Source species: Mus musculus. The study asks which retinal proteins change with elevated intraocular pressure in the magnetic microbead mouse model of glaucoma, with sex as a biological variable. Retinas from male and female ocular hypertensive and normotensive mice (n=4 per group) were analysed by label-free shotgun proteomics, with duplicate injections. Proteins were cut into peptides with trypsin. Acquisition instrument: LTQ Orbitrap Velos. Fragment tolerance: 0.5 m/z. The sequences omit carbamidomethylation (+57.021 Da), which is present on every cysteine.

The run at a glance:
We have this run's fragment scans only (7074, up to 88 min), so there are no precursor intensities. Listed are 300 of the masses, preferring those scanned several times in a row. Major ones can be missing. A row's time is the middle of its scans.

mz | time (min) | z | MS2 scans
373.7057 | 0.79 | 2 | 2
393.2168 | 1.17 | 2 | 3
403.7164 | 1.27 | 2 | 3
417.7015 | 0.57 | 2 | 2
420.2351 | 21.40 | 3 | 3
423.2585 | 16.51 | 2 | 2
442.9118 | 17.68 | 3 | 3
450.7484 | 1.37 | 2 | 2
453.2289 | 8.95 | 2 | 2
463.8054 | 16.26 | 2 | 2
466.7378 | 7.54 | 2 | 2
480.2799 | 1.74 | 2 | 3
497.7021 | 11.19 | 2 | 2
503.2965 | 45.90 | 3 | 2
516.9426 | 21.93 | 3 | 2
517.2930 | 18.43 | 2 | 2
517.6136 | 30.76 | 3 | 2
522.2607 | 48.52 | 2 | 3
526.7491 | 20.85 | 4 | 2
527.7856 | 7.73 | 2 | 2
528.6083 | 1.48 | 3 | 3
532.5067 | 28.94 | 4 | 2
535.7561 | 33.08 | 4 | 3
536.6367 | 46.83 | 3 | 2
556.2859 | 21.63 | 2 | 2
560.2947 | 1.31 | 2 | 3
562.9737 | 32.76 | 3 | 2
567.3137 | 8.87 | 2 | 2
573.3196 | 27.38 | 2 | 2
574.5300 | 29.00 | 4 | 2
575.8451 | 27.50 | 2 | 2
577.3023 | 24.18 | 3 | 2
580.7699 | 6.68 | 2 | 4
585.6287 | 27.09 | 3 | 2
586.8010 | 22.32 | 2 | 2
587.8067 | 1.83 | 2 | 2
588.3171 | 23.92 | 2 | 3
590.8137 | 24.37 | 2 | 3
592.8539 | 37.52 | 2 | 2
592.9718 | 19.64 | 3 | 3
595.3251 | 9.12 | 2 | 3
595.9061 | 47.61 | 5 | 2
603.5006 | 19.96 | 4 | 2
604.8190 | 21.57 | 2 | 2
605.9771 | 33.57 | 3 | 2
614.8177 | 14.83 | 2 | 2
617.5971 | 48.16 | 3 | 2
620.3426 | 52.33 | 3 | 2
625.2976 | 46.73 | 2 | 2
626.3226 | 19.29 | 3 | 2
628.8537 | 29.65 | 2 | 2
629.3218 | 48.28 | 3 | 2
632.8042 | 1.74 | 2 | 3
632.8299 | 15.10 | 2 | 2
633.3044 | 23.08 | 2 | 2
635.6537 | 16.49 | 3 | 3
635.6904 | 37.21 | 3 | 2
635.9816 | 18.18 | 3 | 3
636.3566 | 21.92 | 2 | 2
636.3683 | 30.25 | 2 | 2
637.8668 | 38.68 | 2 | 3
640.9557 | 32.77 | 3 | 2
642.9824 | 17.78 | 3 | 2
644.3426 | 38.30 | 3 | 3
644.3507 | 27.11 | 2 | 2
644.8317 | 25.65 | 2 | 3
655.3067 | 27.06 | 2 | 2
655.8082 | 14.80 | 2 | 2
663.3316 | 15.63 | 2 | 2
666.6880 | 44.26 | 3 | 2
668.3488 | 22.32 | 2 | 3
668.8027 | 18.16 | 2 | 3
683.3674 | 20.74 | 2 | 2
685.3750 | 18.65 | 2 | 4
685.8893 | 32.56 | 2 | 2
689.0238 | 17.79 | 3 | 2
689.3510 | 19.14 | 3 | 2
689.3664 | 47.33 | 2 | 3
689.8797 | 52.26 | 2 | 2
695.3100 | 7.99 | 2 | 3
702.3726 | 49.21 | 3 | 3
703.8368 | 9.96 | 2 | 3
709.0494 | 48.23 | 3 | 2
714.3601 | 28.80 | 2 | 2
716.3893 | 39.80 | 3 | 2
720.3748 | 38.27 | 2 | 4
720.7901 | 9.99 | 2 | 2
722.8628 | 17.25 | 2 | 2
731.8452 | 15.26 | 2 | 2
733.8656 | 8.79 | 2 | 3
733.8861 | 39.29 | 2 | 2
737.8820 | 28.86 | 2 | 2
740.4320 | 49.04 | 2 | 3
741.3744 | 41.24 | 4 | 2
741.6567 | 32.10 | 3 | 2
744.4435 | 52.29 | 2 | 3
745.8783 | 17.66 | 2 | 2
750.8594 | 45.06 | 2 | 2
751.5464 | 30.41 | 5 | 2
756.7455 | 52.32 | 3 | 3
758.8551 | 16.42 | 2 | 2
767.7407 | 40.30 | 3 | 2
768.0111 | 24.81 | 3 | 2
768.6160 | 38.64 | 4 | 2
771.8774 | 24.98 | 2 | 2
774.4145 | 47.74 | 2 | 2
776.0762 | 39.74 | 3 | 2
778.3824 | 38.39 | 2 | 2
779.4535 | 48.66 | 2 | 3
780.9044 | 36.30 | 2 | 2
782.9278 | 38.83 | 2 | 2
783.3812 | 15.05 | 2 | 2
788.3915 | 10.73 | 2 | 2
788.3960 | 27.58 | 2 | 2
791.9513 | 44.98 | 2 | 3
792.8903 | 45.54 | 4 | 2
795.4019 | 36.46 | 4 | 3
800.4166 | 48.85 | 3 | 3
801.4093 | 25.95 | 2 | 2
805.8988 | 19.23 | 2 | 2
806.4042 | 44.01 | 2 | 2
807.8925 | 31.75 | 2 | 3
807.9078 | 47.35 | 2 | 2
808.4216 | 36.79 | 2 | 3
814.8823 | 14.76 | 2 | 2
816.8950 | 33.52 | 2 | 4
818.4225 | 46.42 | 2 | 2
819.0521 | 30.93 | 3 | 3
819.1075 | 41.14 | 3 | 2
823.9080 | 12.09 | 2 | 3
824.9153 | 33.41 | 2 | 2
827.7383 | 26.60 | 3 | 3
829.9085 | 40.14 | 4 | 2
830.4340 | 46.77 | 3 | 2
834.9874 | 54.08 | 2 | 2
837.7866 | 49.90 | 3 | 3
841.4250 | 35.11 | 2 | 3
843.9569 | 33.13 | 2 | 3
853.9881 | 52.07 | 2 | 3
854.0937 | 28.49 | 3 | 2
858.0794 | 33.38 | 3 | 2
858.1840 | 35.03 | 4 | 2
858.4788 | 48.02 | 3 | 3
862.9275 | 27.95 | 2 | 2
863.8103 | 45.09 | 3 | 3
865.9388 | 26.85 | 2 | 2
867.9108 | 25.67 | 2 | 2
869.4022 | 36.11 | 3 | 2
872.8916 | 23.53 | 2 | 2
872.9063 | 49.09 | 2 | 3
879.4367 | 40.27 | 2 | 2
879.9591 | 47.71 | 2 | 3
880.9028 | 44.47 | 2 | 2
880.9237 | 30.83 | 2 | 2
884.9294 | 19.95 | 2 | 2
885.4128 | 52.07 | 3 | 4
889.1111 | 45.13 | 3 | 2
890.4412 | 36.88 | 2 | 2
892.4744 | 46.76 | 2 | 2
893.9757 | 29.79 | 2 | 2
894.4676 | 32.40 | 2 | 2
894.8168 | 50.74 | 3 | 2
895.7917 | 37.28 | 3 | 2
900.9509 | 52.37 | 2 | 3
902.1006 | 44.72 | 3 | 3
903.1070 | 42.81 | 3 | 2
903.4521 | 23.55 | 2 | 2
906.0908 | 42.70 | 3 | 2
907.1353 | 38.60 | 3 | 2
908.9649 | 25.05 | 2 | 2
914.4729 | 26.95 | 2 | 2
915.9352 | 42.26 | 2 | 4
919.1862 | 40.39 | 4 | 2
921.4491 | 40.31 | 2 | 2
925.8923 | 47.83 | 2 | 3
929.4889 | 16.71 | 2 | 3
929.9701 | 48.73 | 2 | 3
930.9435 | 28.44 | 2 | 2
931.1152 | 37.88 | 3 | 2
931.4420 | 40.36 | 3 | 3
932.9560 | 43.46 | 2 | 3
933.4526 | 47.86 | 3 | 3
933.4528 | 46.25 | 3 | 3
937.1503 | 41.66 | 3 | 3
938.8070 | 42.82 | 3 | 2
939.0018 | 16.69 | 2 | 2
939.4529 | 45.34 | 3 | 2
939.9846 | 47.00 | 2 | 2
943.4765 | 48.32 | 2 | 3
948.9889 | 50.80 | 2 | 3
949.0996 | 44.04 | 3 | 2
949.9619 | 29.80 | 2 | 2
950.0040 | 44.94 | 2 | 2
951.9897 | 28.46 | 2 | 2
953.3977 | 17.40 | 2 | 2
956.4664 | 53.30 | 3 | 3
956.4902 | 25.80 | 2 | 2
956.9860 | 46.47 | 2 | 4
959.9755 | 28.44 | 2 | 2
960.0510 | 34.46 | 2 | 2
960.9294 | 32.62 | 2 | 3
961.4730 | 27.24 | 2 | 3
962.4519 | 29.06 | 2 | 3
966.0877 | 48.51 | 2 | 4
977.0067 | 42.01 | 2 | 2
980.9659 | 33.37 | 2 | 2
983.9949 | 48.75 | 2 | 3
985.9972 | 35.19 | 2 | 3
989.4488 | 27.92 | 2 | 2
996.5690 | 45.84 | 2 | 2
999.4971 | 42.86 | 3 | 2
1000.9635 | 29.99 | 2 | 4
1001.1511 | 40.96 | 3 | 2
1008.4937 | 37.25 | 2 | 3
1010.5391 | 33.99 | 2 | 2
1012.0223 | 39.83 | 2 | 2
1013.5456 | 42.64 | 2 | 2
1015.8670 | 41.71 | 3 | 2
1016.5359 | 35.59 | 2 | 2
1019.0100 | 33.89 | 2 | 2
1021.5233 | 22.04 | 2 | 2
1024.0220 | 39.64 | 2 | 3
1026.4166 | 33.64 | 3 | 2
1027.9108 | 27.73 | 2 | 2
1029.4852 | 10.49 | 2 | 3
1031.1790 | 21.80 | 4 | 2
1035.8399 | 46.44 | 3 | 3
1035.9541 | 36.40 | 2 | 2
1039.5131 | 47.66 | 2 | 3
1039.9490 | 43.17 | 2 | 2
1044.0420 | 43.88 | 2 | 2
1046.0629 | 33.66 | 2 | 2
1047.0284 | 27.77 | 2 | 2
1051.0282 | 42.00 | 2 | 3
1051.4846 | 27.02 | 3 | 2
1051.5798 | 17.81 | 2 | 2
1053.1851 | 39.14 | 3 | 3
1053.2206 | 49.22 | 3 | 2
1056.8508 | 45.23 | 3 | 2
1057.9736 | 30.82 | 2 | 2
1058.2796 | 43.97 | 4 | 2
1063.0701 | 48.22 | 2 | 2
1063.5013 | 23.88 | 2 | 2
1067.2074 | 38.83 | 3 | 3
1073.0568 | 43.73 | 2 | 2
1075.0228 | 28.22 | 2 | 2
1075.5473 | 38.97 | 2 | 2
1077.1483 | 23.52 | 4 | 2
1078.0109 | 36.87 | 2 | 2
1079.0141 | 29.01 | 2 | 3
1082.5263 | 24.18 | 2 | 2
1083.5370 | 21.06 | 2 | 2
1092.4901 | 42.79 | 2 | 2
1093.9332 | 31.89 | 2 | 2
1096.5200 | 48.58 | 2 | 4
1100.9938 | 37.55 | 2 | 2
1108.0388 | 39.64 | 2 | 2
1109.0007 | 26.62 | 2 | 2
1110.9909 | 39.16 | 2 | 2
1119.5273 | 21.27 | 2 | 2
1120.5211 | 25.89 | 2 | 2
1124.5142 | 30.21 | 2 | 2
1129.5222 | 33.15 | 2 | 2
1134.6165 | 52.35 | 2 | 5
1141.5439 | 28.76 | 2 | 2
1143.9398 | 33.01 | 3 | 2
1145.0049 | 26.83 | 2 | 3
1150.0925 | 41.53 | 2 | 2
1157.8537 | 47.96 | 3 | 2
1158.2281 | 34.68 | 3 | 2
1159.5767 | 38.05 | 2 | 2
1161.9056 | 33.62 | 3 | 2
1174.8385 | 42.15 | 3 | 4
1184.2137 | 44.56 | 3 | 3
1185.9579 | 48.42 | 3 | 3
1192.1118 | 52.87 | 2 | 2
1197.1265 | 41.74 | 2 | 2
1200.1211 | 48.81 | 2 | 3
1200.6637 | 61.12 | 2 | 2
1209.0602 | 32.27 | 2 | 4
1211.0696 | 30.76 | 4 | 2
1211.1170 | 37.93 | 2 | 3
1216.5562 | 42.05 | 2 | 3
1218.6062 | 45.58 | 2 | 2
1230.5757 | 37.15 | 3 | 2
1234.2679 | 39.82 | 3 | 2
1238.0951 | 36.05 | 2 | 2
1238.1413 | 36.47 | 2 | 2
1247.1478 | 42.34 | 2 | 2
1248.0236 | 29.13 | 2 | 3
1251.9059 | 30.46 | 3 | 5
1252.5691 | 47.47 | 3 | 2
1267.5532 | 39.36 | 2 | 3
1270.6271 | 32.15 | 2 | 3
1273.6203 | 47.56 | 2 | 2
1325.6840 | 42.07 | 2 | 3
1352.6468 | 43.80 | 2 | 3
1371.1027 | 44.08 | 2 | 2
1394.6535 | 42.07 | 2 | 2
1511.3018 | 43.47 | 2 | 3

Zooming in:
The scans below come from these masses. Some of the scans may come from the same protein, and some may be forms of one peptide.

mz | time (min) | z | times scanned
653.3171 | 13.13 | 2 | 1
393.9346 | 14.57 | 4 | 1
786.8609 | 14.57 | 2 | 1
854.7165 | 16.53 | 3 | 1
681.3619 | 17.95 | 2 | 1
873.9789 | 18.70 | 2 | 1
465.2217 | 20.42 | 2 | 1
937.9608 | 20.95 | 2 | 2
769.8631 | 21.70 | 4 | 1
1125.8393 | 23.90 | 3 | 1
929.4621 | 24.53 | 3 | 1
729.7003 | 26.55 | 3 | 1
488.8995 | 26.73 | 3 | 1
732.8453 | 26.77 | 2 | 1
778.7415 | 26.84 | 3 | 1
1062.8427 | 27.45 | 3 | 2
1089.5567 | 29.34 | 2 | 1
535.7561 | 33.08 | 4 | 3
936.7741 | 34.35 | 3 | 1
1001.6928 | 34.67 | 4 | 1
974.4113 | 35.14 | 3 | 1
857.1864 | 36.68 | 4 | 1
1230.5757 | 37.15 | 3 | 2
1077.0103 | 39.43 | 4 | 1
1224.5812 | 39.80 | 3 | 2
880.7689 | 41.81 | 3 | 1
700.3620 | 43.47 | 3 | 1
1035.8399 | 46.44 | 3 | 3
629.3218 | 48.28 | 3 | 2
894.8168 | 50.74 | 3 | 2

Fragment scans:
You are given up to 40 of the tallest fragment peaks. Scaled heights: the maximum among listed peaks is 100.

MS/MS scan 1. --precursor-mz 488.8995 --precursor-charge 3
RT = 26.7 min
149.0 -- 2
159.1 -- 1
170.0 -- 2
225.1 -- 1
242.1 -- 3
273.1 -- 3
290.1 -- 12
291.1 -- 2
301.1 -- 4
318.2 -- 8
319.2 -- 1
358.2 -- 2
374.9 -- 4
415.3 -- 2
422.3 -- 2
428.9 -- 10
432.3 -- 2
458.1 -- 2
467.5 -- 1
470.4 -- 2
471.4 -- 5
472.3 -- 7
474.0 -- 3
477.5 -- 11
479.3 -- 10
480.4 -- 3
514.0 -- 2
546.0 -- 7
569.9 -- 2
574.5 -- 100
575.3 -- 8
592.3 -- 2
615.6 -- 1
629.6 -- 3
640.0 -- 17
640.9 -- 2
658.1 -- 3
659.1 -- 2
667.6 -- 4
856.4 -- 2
Identified fragments:
  290.1 a2
  374.9 y6^2
  479.3 y4
  480.4 y4 iso1
  546.0 y9^2
  574.5 y10^2
  592.3 y5
  640.0 y11^2
  856.4 b7-17
Call: WMGLNDRLGSCR
Match confidence: very strong, 99%

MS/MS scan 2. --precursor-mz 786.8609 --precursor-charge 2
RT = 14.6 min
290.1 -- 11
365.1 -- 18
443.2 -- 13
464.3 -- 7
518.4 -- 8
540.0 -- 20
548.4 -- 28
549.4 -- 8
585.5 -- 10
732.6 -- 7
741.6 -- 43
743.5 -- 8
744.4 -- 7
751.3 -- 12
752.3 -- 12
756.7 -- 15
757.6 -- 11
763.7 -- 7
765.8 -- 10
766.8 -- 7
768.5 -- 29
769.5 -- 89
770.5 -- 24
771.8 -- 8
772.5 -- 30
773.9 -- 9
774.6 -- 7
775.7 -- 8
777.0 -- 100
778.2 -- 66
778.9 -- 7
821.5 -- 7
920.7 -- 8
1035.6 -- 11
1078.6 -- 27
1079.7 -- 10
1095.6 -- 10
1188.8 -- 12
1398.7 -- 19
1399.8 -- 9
Identified fragments:
  365.1 b3
  548.4 y9^2
  1078.6 y9-17
  1079.7 y9-17 iso1
  1095.6 y9
  1398.7 b12
  1399.8 b12 iso1
Call: GFCLPPHCSRGER
Match confidence: strong, 90%

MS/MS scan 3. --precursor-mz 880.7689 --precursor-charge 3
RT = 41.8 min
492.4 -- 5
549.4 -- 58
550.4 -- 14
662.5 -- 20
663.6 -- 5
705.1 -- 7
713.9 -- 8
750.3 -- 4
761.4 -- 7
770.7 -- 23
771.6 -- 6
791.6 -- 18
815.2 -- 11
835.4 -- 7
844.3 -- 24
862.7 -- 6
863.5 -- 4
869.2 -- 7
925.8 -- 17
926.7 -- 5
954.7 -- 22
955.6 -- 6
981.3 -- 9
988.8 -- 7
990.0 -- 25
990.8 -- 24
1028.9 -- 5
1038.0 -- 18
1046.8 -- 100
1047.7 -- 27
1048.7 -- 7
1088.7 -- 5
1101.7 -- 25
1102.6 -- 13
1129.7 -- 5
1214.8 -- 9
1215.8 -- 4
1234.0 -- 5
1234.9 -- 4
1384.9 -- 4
Identified fragments:
  549.4 y4
  550.4 y4 iso1
  662.5 y5
  663.6 y5 iso1
  705.1 b12-18^2
  713.9 b12^2
  770.7 b13^2
  791.6 y6
  844.3 b14^2
  925.8 b15^2
  954.7 y7
  955.6 y7 iso1
  981.3 b16-18^2
  990.0 b16^2
  1046.8 b17^2
  1101.7 y8
  1102.6 y8 iso1
  1214.8 y9
  1215.8 y9 iso1
  1234.0 b20^2
Call: EIHSCKVVEGTWIFYELPNYR
Match confidence: strong, 90%

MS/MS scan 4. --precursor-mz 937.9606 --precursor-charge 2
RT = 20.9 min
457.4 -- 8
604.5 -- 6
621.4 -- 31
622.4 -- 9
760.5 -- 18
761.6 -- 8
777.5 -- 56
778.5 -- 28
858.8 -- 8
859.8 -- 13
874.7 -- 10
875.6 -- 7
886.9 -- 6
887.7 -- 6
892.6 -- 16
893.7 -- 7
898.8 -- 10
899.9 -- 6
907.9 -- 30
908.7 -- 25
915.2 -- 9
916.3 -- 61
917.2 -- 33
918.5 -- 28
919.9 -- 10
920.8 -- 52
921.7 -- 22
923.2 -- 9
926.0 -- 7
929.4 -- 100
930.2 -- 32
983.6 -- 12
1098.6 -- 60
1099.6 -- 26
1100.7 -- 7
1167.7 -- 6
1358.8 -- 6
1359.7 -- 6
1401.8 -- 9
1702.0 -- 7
Identified fragments:
  457.4 b5
  604.5 y5-17
  621.4 y5
  622.4 y5 iso1
  760.5 y6-17
  761.6 y6-17 iso1
  777.5 y6
  778.5 y6 iso1
  892.6 y7
  893.7 y7 iso1
  929.4 precursor-18^2
  983.6 b9
  1098.6 b10
  1099.6 b10 iso1
  1167.7 y9-17
  1401.8 y11-17
Call: TGGKISFYEDRNFQGR
Match confidence: strong, 90%

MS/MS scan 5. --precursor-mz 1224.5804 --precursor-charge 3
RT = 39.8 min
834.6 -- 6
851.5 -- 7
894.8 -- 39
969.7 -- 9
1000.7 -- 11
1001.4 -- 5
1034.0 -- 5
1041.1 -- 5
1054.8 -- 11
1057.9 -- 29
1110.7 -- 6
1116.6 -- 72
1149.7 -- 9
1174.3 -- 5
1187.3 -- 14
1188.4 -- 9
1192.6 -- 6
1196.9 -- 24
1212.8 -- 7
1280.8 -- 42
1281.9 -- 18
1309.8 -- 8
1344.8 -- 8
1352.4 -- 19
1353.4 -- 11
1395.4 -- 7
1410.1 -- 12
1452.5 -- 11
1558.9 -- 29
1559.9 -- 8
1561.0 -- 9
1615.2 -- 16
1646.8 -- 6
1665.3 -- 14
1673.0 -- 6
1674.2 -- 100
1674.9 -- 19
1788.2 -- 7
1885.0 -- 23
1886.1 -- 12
Identified fragments:
  894.8 y16^2
  969.7 b9
  1000.7 y18^2
  1041.1 y29^3
  1054.8 y10
  1057.9 y19^2
  1116.6 y31^3
  1149.7 y32^3
  1187.3 y22^2 or y33^3
  1196.9 b22^2
  1280.8 y12
  1281.9 y12 iso1
  1309.8 b24^2
  1352.4 y25^2
  1410.1 y26^2
  1558.9 b15
  1559.9 b15 iso1
  1561.0 y29^2
  1615.2 b30^2
  1673.0 b16
  1674.2 y31^2
  1788.2 y16
  1885.0 b18 or y17-18
Call: (ac)-ALVPESSKDGSWSGDNPDSPWHPESPQLANPLSK
Match confidence: strong, 90%

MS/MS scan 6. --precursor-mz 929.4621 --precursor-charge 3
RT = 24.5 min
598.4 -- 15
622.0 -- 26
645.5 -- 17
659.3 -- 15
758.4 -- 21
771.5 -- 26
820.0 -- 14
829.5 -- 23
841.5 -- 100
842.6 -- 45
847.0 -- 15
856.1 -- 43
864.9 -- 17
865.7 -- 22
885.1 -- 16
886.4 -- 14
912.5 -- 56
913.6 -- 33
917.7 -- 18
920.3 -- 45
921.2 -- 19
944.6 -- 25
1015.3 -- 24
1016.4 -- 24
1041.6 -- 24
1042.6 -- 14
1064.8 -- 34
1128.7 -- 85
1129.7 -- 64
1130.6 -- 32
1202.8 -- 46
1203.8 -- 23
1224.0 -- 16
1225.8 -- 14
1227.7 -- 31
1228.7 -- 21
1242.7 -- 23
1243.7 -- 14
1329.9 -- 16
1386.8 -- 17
Identified fragments:
  622.0 b12^2
  645.5 y6
  659.3 b6
  758.4 b7
  771.5 b15-18^2
  820.0 y24^3
  829.5 b8 or y16^2
  841.5 y8
  842.6 y8 iso1
  912.5 y9
  913.6 y9 iso1
  944.6 b9
  1015.3 y20^2
  1041.6 y10
  1042.6 y10 iso1
  1064.8 y21^2
  1128.7 y11
  1227.7 y12
  1228.7 y12 iso1
  1242.7 b12
  1243.7 b12 iso1
Call: (ac)-ATDNSKVADGQISTEVSEAPVASDKPK
Match confidence: very strong, 99%

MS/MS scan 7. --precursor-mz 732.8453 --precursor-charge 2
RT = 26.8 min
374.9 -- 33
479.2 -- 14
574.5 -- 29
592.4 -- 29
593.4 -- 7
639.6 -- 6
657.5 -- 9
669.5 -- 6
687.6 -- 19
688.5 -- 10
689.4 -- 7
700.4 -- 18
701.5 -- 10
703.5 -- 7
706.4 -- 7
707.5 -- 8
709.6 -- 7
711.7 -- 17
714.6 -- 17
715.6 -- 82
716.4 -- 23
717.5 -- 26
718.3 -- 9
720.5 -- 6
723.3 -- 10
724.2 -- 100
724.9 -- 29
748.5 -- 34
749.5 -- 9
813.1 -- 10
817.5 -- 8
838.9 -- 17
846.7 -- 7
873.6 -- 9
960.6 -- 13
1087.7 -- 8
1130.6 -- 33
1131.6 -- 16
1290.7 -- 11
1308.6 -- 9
Same neutral mass as scan 1, in a different charge state and at about the same time. Recurring here: scan 1's y4, y5 and y6^2.
Identified fragments:
  374.9 y6^2
  479.2 y4
  574.5 y10^2 or a5
  592.4 y5
  593.4 y5 iso1
  717.5 b6
  718.3 b6 iso1
  724.2 precursor-18^2
  748.5 y6
  749.5 y6 iso1
  873.6 b7
  960.6 y8-17
  1130.6 b10
  1131.6 b10 iso1
  1290.7 b11
Call: WMGLNDRLGSCR
Match confidence: very strong, 99%

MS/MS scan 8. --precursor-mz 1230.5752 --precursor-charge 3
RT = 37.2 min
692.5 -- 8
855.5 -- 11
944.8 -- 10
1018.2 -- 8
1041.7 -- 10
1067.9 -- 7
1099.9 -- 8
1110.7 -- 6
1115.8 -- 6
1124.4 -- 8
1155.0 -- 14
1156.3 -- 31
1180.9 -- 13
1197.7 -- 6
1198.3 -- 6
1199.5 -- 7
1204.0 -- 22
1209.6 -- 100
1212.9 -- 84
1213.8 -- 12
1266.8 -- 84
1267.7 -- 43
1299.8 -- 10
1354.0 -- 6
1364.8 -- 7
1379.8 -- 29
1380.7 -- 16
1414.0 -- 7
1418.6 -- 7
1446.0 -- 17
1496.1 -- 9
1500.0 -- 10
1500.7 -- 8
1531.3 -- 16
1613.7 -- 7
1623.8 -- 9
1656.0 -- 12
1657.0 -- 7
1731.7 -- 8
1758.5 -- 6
Identified fragments:
  692.5 y5
  855.5 y6
  944.8 b17^2
  1018.2 b18^2
  1041.7 y8
  1099.9 b19^2
  1155.0 y29^3
  1156.3 b20^2
  1197.7 y30^3
  1204.0 b21-18^2
  1212.9 b21^2
  1266.8 y10
  1267.7 y10 iso1
  1299.8 y21^2
  1354.0 b24^2
  1379.8 y11
  1380.7 y11 iso1
  1418.6 b25^2
  1446.0 y23^2
  1500.0 b26^2
  1623.8 y26^2
  1656.0 y13
  1657.0 y13 iso1
  1731.7 y29^2
  1758.5 b30^2
Call: VEGGTWAVYERPNFSGHM(ox)YILPQGEYPEYQR
Match confidence: very strong, 98%

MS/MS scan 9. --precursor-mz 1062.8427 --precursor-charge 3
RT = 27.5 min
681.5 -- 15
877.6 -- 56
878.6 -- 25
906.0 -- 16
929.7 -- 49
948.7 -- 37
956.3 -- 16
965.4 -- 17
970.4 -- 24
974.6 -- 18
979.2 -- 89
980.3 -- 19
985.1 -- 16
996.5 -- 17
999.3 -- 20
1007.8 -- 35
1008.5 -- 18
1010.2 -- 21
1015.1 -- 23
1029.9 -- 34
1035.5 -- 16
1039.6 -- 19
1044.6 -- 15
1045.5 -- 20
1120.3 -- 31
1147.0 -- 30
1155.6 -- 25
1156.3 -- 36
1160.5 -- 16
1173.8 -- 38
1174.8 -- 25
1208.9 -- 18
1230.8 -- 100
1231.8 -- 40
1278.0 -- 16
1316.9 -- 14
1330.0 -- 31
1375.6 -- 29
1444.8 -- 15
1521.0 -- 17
Identified fragments:
  681.5 y6
  877.6 y8
  878.6 y8 iso1
  929.7 b17^2
  948.7 y9
  979.2 b18^2
  1007.8 b19^2
  1039.6 y29^3
  1045.5 b10-18
  1120.3 b21^2
  1155.6 b22^2
  1173.8 y11
  1174.8 y11 iso1
  1230.8 y12
  1231.8 y12 iso1
  1316.9 b26-18^2
  1330.0 y13
  1375.6 b27^2
  1444.8 y14
  1521.0 b29^2
Call: ASGANYSFHKESTSFQDVGPQAPVGSVYQK
Match confidence: strong, 90%

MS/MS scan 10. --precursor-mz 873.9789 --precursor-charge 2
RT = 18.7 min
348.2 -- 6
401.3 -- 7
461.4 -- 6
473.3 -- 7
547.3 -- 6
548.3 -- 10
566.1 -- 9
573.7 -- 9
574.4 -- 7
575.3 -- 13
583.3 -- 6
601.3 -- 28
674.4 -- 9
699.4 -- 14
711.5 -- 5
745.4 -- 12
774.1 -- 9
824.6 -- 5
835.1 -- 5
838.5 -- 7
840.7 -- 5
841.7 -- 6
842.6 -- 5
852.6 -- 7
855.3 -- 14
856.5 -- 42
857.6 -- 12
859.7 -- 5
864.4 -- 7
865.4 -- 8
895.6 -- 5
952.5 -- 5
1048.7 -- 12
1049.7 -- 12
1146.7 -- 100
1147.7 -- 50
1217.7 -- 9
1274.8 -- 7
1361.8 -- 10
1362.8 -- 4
Identified fragments:
  473.3 y4
  573.7 y11^2 or b13^2
  583.3 b7-18
  601.3 b7
  699.4 y6
  745.4 y15^2
  774.1 y16^2
  824.6 a10
  852.6 b10
  895.6 y8
  952.5 y9
  1048.7 b12
  1146.7 y11
  1147.7 y11 iso1
  1217.7 y12
  1274.8 b14
  1361.8 y14
  1362.8 y14 iso1
Call: SLGKGSAPPGPVPEGQIR
Match confidence: very strong, 99%

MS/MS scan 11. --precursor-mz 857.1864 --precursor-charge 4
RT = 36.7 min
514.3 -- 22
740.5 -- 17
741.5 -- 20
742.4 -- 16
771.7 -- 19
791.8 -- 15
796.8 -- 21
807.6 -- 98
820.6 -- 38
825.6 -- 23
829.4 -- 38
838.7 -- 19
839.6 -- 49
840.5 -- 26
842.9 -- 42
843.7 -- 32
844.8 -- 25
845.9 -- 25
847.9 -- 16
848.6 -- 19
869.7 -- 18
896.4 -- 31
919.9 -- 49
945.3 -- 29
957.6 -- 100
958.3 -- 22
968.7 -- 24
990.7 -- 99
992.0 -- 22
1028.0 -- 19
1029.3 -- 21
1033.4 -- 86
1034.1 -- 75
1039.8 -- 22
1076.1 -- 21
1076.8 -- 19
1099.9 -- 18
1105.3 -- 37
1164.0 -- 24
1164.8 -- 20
Identified fragments:
  740.5 y6
  741.5 b7
  896.4 b23^3
  919.9 y23^3
  945.3 b24^3
  957.6 y24^3
  968.7 y8
  1029.3 y17^2
  1033.4 y26^3
  1076.1 y27^3
  1105.3 y28^3 or b19-18^2
Call: ISKEVLADRPLFPHVLCHNCAVEFNFGQK
Match confidence: strong, 90%

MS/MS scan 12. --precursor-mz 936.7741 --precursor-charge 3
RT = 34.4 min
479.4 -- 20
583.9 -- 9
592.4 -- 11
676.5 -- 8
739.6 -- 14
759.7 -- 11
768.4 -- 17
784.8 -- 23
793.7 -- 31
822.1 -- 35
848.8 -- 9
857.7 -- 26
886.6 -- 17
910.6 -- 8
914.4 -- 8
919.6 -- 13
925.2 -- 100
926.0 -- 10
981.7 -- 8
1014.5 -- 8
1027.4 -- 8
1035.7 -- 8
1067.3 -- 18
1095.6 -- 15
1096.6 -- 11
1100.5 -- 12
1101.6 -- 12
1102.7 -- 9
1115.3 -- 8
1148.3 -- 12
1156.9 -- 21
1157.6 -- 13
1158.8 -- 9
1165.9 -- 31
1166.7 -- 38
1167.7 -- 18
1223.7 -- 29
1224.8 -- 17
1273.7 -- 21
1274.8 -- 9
Identified fragments:
  479.4 y4
  583.9 b12^2
  592.4 y5
  676.5 b7
  739.6 y6
  759.7 b16-18^2
  768.4 b16^2
  886.6 y7
  910.6 b9
  914.4 y17^2
  981.7 b10
  1014.5 y8
  1095.6 b11
  1096.6 b11 iso1
  1101.6 y9
  1102.7 y9 iso1
  1166.7 b12
  1167.7 b12 iso1
  1223.7 b13
  1224.8 b13 iso1
Call: HTGPGILSM(ox)ANAGPNTNGSQFFICTAK selected as M+1
Match confidence: strong, 90%

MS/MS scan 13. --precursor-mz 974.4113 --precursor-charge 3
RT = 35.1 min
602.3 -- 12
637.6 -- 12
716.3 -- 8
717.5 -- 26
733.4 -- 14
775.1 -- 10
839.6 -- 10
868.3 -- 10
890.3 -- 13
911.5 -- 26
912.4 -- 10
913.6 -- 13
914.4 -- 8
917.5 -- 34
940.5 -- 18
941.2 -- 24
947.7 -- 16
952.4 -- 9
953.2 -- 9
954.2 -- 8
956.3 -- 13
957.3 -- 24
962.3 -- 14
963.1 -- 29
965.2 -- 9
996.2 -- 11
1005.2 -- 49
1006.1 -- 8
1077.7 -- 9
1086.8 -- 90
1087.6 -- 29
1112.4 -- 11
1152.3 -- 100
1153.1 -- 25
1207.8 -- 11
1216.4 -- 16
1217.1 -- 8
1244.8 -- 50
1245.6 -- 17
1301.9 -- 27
Identified fragments:
  637.6 y10^2
  717.5 y11^2
  775.1 y12^2
  839.6 y13^2
  868.3 y21^3
  890.3 y14^2
  940.5 y15^2
  1005.2 y16^2
  1086.8 y17^2
  1152.3 y18^2
  1216.4 y19^2 or a11
  1244.8 y20^2
  1301.9 y21^2
Call: GDFNGQMYETTEDCPSIM(ox)EQFHLR
Match confidence: strong, 90%

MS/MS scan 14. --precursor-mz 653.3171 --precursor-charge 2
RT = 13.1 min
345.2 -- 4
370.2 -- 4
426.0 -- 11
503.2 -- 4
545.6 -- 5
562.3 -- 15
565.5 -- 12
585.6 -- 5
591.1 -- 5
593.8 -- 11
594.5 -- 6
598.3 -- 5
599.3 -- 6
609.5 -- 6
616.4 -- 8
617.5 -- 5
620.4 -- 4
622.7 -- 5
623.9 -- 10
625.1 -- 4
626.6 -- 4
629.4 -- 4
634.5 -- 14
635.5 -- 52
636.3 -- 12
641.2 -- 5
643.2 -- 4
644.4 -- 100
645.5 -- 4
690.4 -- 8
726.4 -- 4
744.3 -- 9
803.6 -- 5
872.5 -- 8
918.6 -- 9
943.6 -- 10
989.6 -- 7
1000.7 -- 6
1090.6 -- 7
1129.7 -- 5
Identified fragments:
  345.2 y4-18
  370.2 b4-18
  503.2 b5
  562.3 y6
  565.5 b11^2
  599.3 b6-17
  616.4 b6
  644.4 precursor-18^2
  690.4 y7
  726.4 b7-18
  744.3 b7
  803.6 y8
  872.5 b8
  918.6 y9
  943.6 b9
  989.6 y10
  1000.7 b10
  1090.6 y11
  1129.7 b11
Call: NTTADLQKAGEGT
Match confidence: very strong, 99%

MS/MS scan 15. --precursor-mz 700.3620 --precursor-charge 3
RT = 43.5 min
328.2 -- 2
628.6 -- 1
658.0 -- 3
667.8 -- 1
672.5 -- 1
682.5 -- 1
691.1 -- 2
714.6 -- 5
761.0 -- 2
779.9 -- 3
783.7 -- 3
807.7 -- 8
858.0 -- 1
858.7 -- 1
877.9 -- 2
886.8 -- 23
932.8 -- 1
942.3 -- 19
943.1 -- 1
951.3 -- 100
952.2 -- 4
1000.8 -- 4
Identified fragments:
  658.0 y10^2
  672.5 b6
  714.6 y11^2
  807.7 y12^2
  886.8 y14^2
  942.3 y15-18^2
  951.3 y15^2
  1000.8 y16^2
Call: VVEGTWIFYELPNYRGR
Match confidence: very strong, 99%

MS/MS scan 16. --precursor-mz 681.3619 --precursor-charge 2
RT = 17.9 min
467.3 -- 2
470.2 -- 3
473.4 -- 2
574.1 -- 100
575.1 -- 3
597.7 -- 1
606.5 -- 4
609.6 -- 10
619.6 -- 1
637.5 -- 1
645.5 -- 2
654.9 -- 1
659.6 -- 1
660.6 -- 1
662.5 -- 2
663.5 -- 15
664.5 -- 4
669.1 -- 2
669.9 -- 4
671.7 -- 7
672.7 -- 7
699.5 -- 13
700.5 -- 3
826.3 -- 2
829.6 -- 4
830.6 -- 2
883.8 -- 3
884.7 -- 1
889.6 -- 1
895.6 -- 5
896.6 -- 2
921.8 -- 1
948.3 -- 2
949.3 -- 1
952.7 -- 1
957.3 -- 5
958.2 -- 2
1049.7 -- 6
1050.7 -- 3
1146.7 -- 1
Against scan 10, this peptide measures about 385.23 Da lighter. The peaks in common include that scan's y4, y6 and y8. Shifted by that mass: that scan's b12 to 663.5 (b8 here), b14 to 889.6 (b10 here).
Identified fragments:
  473.4 y4
  574.1 y11^2
  609.6 y12^2
  645.5 b8-18
  663.5 b8
  664.5 b8 iso1
  672.7 precursor-18^2
  699.5 y6
  700.5 y6 iso1
  889.6 b10
  895.6 y8
  896.6 y8 iso1
  1049.7 y10
  1050.7 y10 iso1
Call: GSAPPGPVPEGQIR
Match confidence: very strong, 99%

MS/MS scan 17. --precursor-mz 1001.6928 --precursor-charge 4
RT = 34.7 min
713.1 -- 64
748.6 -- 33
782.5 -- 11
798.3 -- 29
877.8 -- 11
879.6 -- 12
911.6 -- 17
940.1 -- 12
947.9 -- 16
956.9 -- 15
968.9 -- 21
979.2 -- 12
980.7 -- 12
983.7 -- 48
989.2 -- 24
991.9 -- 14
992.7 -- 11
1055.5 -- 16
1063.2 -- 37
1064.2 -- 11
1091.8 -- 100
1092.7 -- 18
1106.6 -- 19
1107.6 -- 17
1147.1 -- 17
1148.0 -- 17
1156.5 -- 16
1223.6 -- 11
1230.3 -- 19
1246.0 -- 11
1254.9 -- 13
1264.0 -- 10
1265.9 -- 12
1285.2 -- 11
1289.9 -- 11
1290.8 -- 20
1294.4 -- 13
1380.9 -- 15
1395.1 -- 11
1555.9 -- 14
Identified fragments:
  713.1 y13^2
  748.6 y14^2
  782.5 b7
  911.6 b15^2
  940.1 b16^2
  956.9 y18^2
  983.7 y27^3
  1055.5 b9
  1063.2 y20^2
  1091.8 y21^2
  1254.9 b22^2
  1265.9 y24^2
  1289.9 b23^2
  1395.1 y26^2
Call: GHCQEGLCICEEGYQGPDCSAVAPPEDLRVAGISDR selected as M+1
Match confidence: strong, 90%

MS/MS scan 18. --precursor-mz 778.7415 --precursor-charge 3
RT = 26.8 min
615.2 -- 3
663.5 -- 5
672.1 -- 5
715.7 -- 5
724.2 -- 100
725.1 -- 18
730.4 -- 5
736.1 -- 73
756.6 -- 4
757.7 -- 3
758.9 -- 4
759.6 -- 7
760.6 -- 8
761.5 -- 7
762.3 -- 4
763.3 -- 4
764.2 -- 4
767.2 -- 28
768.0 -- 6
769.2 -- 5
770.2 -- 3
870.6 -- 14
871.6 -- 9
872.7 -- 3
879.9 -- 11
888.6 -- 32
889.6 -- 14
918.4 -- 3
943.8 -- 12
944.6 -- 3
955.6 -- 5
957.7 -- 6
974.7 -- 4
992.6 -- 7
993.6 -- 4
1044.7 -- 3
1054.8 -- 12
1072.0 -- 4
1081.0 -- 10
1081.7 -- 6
Identified fragments:
  724.2 y13^2
  736.1 y19^3
  870.6 y16-18^2 or b7-18
  879.9 y16^2
  888.6 b7
  889.6 b7 iso1
  943.8 y17^2
  1081.0 b19^2
Call: EYRKPVDWGAASPAIQSFRR
Match confidence: strong, 90%

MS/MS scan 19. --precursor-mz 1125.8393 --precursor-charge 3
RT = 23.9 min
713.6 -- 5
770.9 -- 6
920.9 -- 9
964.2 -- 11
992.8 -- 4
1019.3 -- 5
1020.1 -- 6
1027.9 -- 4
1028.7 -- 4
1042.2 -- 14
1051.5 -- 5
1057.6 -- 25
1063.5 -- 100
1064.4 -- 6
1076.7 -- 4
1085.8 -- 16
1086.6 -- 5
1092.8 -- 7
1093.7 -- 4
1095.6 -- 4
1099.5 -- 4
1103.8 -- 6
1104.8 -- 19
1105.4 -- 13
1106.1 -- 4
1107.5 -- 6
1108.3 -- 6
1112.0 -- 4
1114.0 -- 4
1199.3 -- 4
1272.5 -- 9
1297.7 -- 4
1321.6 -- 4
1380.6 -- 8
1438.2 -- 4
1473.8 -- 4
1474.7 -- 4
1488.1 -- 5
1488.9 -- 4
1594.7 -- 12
Identified fragments:
  770.9 y14^2
  920.9 y17^2 or y25^3
  964.2 y18^2
  1027.9 y19^2
  1042.2 b29-18^3
  1057.6 y29-18^3 or y29-17^3
  1063.5 y29^3
  1085.8 y20^2
  1272.5 y23^2
  1297.7 y12
  1321.6 b12
  1473.8 b27^2
  1594.7 y29^2
Call: TSPDTDSEM(ox)LIDQSPSDDKGHTEENLSPVSK
Match confidence: strong, 90%

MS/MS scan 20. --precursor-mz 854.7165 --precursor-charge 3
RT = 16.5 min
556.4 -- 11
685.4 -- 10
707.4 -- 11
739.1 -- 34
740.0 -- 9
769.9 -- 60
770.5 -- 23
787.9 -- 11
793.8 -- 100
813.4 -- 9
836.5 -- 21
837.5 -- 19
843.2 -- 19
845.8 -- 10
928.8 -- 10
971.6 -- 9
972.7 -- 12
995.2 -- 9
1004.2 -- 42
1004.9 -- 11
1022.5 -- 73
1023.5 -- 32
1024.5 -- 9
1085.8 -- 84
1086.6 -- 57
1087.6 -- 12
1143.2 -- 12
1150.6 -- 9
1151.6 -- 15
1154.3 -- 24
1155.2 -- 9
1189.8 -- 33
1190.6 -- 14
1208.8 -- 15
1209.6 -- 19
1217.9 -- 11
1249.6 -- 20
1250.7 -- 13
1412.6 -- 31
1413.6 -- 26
Identified fragments:
  556.4 b5
  685.4 b6
  707.4 y7
  739.1 y13^2
  769.9 y20^3
  793.8 y21^3
  813.4 b7
  836.5 y8
  928.8 b16^2
  971.6 b9
  995.2 y18-18^2
  1004.2 y18^2
  1022.5 y10
  1023.5 y10 iso1
  1085.8 y19^2
  1150.6 y11
  1151.6 b21^2
  1154.3 y20^2
  1189.8 y21^2
  1208.8 b22^2
  1249.6 b11
  1250.7 b11 iso1
  1412.6 b12
  1413.6 b12 iso1
Call: AIAHYEQSADYYKGEESNSSANK
Match confidence: very strong, 99%

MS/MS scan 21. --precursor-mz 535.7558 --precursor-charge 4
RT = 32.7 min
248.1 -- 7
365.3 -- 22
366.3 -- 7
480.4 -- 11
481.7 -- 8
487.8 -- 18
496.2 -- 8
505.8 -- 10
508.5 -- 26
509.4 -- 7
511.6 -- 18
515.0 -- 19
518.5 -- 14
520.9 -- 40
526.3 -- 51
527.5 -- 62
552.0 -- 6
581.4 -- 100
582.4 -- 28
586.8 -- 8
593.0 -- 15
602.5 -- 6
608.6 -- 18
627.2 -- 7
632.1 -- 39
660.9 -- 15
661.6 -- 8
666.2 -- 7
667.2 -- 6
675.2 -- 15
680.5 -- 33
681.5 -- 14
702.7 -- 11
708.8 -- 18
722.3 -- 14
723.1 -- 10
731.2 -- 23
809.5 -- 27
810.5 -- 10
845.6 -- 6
Identified fragments:
  248.1 b2
  365.3 y3
  366.3 y3 iso1
  480.4 y4
  496.2 y13^3 or b8^2
  520.9 b13^3
  526.3 b4
  581.4 y5
  582.4 y5 iso1
  593.0 b15^3
  602.5 b10^2
  627.2 a5
  632.1 y16^3
  660.9 y17^3
  675.2 y12^2
  680.5 y6
  681.5 y6 iso1
  731.2 b12^2
  809.5 y7
  810.5 y7 iso1
Call: CSYDEHAKLVQEVTDFAK
Match confidence: very strong, 99%

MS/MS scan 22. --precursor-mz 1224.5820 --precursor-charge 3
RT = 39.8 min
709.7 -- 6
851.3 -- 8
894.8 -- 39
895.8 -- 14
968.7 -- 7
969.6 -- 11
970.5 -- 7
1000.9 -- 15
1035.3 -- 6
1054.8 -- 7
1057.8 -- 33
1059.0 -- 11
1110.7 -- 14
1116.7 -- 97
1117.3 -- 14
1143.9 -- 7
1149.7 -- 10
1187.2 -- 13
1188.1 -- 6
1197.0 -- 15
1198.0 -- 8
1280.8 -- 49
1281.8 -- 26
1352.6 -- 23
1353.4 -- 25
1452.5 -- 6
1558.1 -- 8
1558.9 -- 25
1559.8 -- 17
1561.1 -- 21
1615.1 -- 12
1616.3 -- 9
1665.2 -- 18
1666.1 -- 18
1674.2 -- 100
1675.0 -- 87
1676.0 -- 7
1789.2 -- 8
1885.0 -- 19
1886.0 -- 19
Same precursor as scan 5 and at about the same time. Recurring here: scan 5's y12, y16^2, y18^2, y19^2, y25^2, y29^2, y31^2 and y31^3.
Identified fragments:
  709.7 y13^2
  851.3 y15^2
  894.8 y16^2
  969.6 b9
  970.5 b9 iso1
  1000.9 y18^2
  1054.8 y10
  1057.8 y19^2
  1116.7 y31^3
  1143.9 y21^2
  1187.2 y22^2 or y33^3
  1197.0 b22^2
  1280.8 y12
  1281.8 y12 iso1
  1352.6 y25^2
  1353.4 b25^2
  1558.1 b29^2
  1558.9 b15
  1559.8 b15 iso1
  1561.1 y29^2
  1615.1 b30^2
  1665.2 y31-18^2
  1674.2 y31^2
  1885.0 b18
  1886.0 b18 iso1
Call: (ac)-ALVPESSKDGSWSGDNPDSPWHPESPQLANPLSK
Match confidence: strong, 90%

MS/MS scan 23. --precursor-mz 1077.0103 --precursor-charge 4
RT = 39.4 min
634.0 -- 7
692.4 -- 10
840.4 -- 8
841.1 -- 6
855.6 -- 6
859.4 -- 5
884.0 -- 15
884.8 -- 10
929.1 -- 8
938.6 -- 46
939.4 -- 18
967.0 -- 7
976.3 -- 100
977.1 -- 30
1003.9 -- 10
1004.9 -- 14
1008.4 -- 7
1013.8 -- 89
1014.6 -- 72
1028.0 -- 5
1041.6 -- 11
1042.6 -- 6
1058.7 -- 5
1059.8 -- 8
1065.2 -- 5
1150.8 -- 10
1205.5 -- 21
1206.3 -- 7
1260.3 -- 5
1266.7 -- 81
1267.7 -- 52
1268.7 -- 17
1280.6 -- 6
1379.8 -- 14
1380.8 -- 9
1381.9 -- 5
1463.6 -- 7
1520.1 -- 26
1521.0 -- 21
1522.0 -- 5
Identified fragments:
  634.0 y10^2
  692.4 y5
  840.4 b22^3
  855.6 y6
  859.4 b7
  884.0 b23^3
  1013.8 b26^3
  1041.6 y8
  1042.6 y8 iso1
  1150.8 b30^3
  1266.7 y10
  1267.7 y10 iso1
  1280.6 b33^3
  1379.8 y11
  1380.8 y11 iso1
  1463.6 b25^2
  1520.1 b26^2
Call: CNSIRVEGGTWAVYERPNFSGHMYILPQGEYPEYQR selected as M+1
Match confidence: strong, 85%
Lower-ranked matches: something else [very weak, 15%]

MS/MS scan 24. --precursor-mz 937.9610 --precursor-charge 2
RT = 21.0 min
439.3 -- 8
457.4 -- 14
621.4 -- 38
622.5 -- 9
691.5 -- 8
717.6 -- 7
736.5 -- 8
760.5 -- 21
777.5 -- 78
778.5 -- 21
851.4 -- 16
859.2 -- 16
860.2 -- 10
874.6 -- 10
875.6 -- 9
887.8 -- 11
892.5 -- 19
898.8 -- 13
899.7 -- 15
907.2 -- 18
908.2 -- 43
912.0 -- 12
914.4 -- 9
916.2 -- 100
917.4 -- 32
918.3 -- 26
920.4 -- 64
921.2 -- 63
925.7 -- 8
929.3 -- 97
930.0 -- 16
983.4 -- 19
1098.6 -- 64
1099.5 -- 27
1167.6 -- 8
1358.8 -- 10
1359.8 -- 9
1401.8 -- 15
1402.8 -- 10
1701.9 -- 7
Same precursor as scan 4 and at about the same time. The peaks in common include scan 4's b5, b10, y5, y6 and y7.
Identified fragments:
  439.3 b5-18
  457.4 b5
  621.4 y5
  622.5 y5 iso1
  691.5 b7
  760.5 y6-17
  777.5 y6
  778.5 y6 iso1
  859.2 y14^2
  887.8 y15^2
  892.5 y7
  929.3 precursor-18^2
  1098.6 b10
  1099.5 b10 iso1
  1167.6 y9-17
Call: TGGKISFYEDRNFQGR
Match confidence: very strong, 99%

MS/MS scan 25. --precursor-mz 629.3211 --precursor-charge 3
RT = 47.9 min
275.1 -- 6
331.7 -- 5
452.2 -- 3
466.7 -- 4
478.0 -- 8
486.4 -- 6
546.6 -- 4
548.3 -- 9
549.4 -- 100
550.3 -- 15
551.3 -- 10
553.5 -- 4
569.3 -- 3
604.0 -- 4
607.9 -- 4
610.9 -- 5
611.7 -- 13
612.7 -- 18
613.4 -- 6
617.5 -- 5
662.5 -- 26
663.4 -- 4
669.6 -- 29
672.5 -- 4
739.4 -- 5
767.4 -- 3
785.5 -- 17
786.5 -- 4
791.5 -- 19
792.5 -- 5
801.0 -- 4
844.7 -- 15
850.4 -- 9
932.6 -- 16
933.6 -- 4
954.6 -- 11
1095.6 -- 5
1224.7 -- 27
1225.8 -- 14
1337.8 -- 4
Compared with scan 15, the neutral mass is about 213.12 Da lighter. Shared peaks include that scan's b6. Shifted by that mass, divided by the ion's charge: scan 15's y11^2 to 607.9 (y9^2 here), y15^2 to 844.7 (y13^2 here).
Identified fragments:
  452.2 y3
  478.0 y7^2
  486.4 b5
  548.3 b9^2
  549.4 y4
  550.3 y4 iso1
  604.0 b10-18^2
  607.9 y9^2
  612.7 b10^2
  662.5 y5
  663.4 y5 iso1
  669.6 b11^2
  672.5 b6
  785.5 b7
  786.5 b7 iso1
  791.5 y6
  792.5 y6 iso1
  844.7 y13^2
  932.6 b8
  933.6 b8 iso1
  954.6 y7
  1095.6 b9
  1224.7 b10
  1225.8 b10 iso1
  1337.8 b11
Call: VVEGTWIFYELPNYR
Match confidence: very strong, 99%

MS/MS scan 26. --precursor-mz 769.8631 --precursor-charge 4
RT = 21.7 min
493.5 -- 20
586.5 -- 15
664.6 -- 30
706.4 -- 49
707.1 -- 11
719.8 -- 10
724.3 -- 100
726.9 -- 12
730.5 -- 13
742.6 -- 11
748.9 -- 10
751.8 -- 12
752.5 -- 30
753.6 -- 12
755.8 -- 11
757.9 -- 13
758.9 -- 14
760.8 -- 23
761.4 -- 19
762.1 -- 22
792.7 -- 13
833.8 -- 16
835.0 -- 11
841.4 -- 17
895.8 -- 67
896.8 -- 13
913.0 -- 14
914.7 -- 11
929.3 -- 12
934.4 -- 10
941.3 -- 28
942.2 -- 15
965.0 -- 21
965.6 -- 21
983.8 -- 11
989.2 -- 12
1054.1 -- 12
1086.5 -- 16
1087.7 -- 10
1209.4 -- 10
Identified fragments:
  664.6 y17^3
  707.1 b12^2
  841.4 y22^3
  895.8 y23^3
  914.7 y16^2
  941.3 y24^3
  965.0 y25^3
  1086.5 b10
  1087.7 b10 iso1
Call: AIAHYEQSADYYKGEESNSSANKCLLK
Match confidence: strong, 90%

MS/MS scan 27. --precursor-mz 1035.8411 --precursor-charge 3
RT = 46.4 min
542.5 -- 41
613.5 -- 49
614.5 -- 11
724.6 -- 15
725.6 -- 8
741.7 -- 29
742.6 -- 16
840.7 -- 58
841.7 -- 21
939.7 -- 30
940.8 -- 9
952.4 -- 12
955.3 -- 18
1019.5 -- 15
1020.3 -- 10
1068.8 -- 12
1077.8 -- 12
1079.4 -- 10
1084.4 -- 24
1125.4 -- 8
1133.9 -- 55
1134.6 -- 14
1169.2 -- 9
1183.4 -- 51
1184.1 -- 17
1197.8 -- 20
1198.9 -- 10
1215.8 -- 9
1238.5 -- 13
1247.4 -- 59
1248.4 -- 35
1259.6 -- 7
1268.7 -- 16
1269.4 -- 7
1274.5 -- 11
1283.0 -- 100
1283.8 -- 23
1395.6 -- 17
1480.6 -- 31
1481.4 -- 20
Identified fragments:
  542.5 y5
  613.5 y6
  614.5 y6 iso1
  724.6 b12^2 or y7-17
  741.7 y7
  742.6 y7 iso1
  840.7 y8
  841.7 y8 iso1
  939.7 y9
  940.8 y9 iso1
  952.4 b7
  955.3 b17^2
  1019.5 b18^2
  1068.8 y10
  1077.8 y21^2
  1084.4 b19^2
  1125.4 b20-17^2
  1133.9 b20^2
  1183.4 b21^2
  1197.8 y11
  1198.9 y11 iso1
  1247.4 b22^2
  1283.0 b23^2
  1395.6 b25^2
  1480.6 b27^2
Call: FMEYPHFPPLSTFGGAEEEVVQAPQGIK
Match confidence: strong, 90%

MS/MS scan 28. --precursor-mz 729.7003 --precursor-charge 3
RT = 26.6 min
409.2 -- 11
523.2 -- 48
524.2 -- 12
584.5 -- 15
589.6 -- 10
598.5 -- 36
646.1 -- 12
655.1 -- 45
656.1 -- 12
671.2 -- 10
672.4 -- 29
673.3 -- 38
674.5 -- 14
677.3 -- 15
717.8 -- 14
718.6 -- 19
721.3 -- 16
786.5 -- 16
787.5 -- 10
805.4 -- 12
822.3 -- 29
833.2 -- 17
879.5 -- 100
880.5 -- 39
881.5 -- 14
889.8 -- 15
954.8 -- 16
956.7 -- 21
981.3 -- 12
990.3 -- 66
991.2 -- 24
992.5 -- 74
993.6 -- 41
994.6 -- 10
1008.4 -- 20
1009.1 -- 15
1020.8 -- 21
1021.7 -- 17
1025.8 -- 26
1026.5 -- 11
Identified fragments:
  409.2 b4
  523.2 b5
  524.2 b5 iso1
  598.5 b11^2
  655.1 b12^2
  677.3 b7
  721.3 y6
  805.4 b8
  822.3 y7
  833.2 y15^2
  879.5 y8
  880.5 y8 iso1
  954.8 y17^2 or b18-18^2
  990.3 y18^2
  992.5 y9
  993.6 y9 iso1
  1025.8 y19^2
Call: HAAENPGKYNILGTNTIMDK
Match confidence: very strong, 99%

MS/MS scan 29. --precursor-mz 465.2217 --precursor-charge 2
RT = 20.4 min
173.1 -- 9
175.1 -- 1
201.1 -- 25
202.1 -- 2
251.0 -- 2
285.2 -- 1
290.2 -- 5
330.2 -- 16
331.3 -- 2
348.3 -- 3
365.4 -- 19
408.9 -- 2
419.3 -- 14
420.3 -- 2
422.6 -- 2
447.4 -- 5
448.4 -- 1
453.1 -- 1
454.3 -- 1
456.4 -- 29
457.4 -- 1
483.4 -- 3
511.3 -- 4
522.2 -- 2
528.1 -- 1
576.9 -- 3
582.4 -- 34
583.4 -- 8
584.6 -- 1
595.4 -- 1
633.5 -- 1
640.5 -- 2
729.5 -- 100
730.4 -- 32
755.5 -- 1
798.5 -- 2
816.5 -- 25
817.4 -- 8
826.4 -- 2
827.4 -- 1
Identified fragments:
  173.1 a2
  201.1 b2
  290.2 y2
  330.2 b3-18
  348.3 b3
  365.4 y5^2
  408.9 y6^2
  419.3 y3
  420.3 y3 iso1
  456.4 precursor-18^2
  483.4 a4
  511.3 b4
  582.4 y4
  583.4 y4 iso1
  640.5 b5
  729.5 y5
  730.4 y5 iso1
  798.5 y6-18
  816.5 y6
  817.4 y6 iso1
Call: ISFYEDR
Match confidence: very strong, 99%

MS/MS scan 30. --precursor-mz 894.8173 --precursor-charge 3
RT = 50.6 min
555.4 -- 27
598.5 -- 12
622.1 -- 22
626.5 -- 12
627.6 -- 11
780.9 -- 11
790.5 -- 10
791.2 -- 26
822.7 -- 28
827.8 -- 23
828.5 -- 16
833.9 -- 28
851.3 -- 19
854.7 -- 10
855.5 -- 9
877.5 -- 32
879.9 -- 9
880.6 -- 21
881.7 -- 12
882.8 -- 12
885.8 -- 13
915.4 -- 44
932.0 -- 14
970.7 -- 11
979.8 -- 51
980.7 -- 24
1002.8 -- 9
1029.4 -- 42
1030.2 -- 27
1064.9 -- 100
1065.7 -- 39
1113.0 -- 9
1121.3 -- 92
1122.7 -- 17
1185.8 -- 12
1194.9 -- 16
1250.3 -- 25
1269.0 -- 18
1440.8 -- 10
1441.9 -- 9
Identified fragments:
  555.4 b5
  622.1 y11^2
  626.5 b6
  854.7 b17-18^2 or b8
  879.9 y16^2
  915.4 y17^2
  970.7 y18-18^2
  979.8 y18^2
  1029.4 y19^2
  1064.9 y20^2
  1121.3 y21^2
  1269.0 b24^2
  1440.8 b14
  1441.9 b14 iso1
Call: AIEKLAVEALSSLDGDLSGRYYALK
Match confidence: strong, 90%

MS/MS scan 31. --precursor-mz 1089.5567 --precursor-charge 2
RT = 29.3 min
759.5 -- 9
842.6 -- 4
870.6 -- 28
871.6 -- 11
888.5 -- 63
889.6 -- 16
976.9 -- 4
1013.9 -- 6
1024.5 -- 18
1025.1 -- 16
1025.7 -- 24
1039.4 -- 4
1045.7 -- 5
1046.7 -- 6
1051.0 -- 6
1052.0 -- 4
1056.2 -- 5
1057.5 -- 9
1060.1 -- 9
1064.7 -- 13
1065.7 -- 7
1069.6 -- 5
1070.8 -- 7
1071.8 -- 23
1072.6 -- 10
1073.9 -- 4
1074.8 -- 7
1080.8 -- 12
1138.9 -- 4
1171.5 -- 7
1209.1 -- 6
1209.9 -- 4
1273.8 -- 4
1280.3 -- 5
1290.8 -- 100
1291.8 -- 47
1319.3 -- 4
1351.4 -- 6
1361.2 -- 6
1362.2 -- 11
Identified fragments:
  870.6 b7-18
  888.5 b7
  889.6 b7 iso1
  1025.1 y18^2
  1046.7 a8
  1057.5 b8-17
  1080.8 precursor-18^2
  1290.8 y12
  1291.8 y12 iso1
Call: EYRKPVDWGAASPAIQSFR
Match confidence: strong, 90%

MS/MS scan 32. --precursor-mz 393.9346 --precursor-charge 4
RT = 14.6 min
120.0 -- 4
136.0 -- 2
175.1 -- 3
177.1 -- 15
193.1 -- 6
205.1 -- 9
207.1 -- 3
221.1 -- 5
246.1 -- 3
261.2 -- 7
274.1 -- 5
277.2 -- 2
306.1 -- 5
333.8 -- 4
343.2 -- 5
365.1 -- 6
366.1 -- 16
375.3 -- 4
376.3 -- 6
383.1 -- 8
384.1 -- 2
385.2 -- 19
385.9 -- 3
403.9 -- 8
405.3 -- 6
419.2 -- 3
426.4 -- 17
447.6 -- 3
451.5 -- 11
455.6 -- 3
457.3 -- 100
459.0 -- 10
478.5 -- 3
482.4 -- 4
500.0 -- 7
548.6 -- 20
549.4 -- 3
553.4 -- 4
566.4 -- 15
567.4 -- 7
Identified fragments:
  120.0 F immonium
  175.1 y1
  177.1 a2
  205.1 b2
  343.2 y3-18
  365.1 b3
  366.1 y9^3
  383.1 y6^2
  403.9 y10^3
  451.5 y7^2
  457.3 y11^3
  548.6 y9^2
Call: GFCLPPHCSRGER
Match confidence: very strong, 99%

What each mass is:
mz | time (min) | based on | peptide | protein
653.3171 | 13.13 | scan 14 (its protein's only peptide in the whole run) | NTTADLQKAGEGT | Hdgfl3 (rests on one peptide)
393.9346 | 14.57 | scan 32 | GFCLPPHCSRGER | Ckb
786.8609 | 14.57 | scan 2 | GFCLPPHCSRGER | Ckb
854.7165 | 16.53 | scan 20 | AIAHYEQSADYYKGEESNSSANK | Napb (or a close relative)
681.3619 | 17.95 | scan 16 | GSAPPGPVPEGQIR | Gsto1
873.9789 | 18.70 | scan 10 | SLGKGSAPPGPVPEGQIR | Gsto1
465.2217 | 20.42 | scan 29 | ISFYEDR | Crygs
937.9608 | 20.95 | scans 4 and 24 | TGGKISFYEDRNFQGR | Crygs
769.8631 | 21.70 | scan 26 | AIAHYEQSADYYKGEESNSSANKCLLK | Napb (or a close relative)
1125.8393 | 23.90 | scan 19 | TSPDTDSEM(ox)LIDQSPSDDKGHTEENLSPVSK | Fam169a
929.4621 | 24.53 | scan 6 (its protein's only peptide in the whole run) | (ac)-ATDNSKVADGQISTEVSEAPVASDKPK | Slc6a1 (rests on one peptide)
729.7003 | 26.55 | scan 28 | HAAENPGKYNILGTNTIMDK | Hnrnpu
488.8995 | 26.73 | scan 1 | WMGLNDRLGSCR | Crygs
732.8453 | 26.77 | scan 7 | WMGLNDRLGSCR | Crygs
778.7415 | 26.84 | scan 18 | EYRKPVDWGAASPAIQSFRR | Crygs
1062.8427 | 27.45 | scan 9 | ASGANYSFHKESTSFQDVGPQAPVGSVYQK | Dbnl
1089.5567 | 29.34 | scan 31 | EYRKPVDWGAASPAIQSFR | Crygs
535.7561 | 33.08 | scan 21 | CSYDEHAKLVQEVTDFAK | Alb
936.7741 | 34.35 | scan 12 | HTGPGILSM(ox)ANAGPNTNGSQFFICTAK selected as M+1 | Ppia
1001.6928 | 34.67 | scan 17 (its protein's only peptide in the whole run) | GHCQEGLCICEEGYQGPDCSAVAPPEDLRVAGISDR selected as M+1 | Tnr (rests on one peptide)
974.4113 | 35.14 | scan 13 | GDFNGQMYETTEDCPSIM(ox)EQFHLR | Crygs
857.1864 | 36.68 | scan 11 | ISKEVLADRPLFPHVLCHNCAVEFNFGQK | Hnrnpu
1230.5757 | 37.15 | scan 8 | VEGGTWAVYERPNFSGHM(ox)YILPQGEYPEYQR | Crygs
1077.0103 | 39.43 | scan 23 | CNSIRVEGGTWAVYERPNFSGHMYILPQGEYPEYQR selected as M+1 | Crygs
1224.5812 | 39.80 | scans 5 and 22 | (ac)-ALVPESSKDGSWSGDNPDSPWHPESPQLANPLSK | Lbhd1
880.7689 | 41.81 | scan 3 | EIHSCKVVEGTWIFYELPNYR | Crygs
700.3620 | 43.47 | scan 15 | VVEGTWIFYELPNYRGR | Crygs
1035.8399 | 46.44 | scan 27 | FMEYPHFPPLSTFGGAEEEVVQAPQGIK | Lbhd1
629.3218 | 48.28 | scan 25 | VVEGTWIFYELPNYR | Crygs
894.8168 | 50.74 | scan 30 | AIEKLAVEALSSLDGDLSGRYYALK | Ckb

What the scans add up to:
- Scans 1, 3, 4, 7, 8, 13, 15, 18, 23, 24, 25, 29 and 31: 11 peptides of Gamma-crystallin S (Crygs, O35486). These scans cover residues 4-19, 37-84, 102-148 and 156-175 of its 178 residues.
- Scans 2, 30 and 32: 2 peptides of Creatine kinase B-type (Ckb, Q04447). These scans cover residues 139-151 and 153-177 of its 381 residues.
- Scans 5, 22 and 27: 2 peptides of LBH domain containing 1 (Lbhd1, A0A087WPA0). These scans cover residues 2-35 and 162-189 of its 259 residues.
- Scans 10 and 16: 2 peptides of Glutathione S-transferase omega-1 (Gsto1, O09131). These scans cover residues 8-25 of its 240 residues.
- Scans 11 and 28: 2 peptides of Heterogeneous nuclear ribonucleoprotein U (Hnrnpu, Q8VEK3). These scans cover residues 410-438 and 493-512 of its 800 residues.
- Scans 20 and 26: 2 peptides of Beta-soluble NSF attachment protein (Napb, P28663). These scans cover residues 141-167 of its 298 residues. Each could also come from a close relative.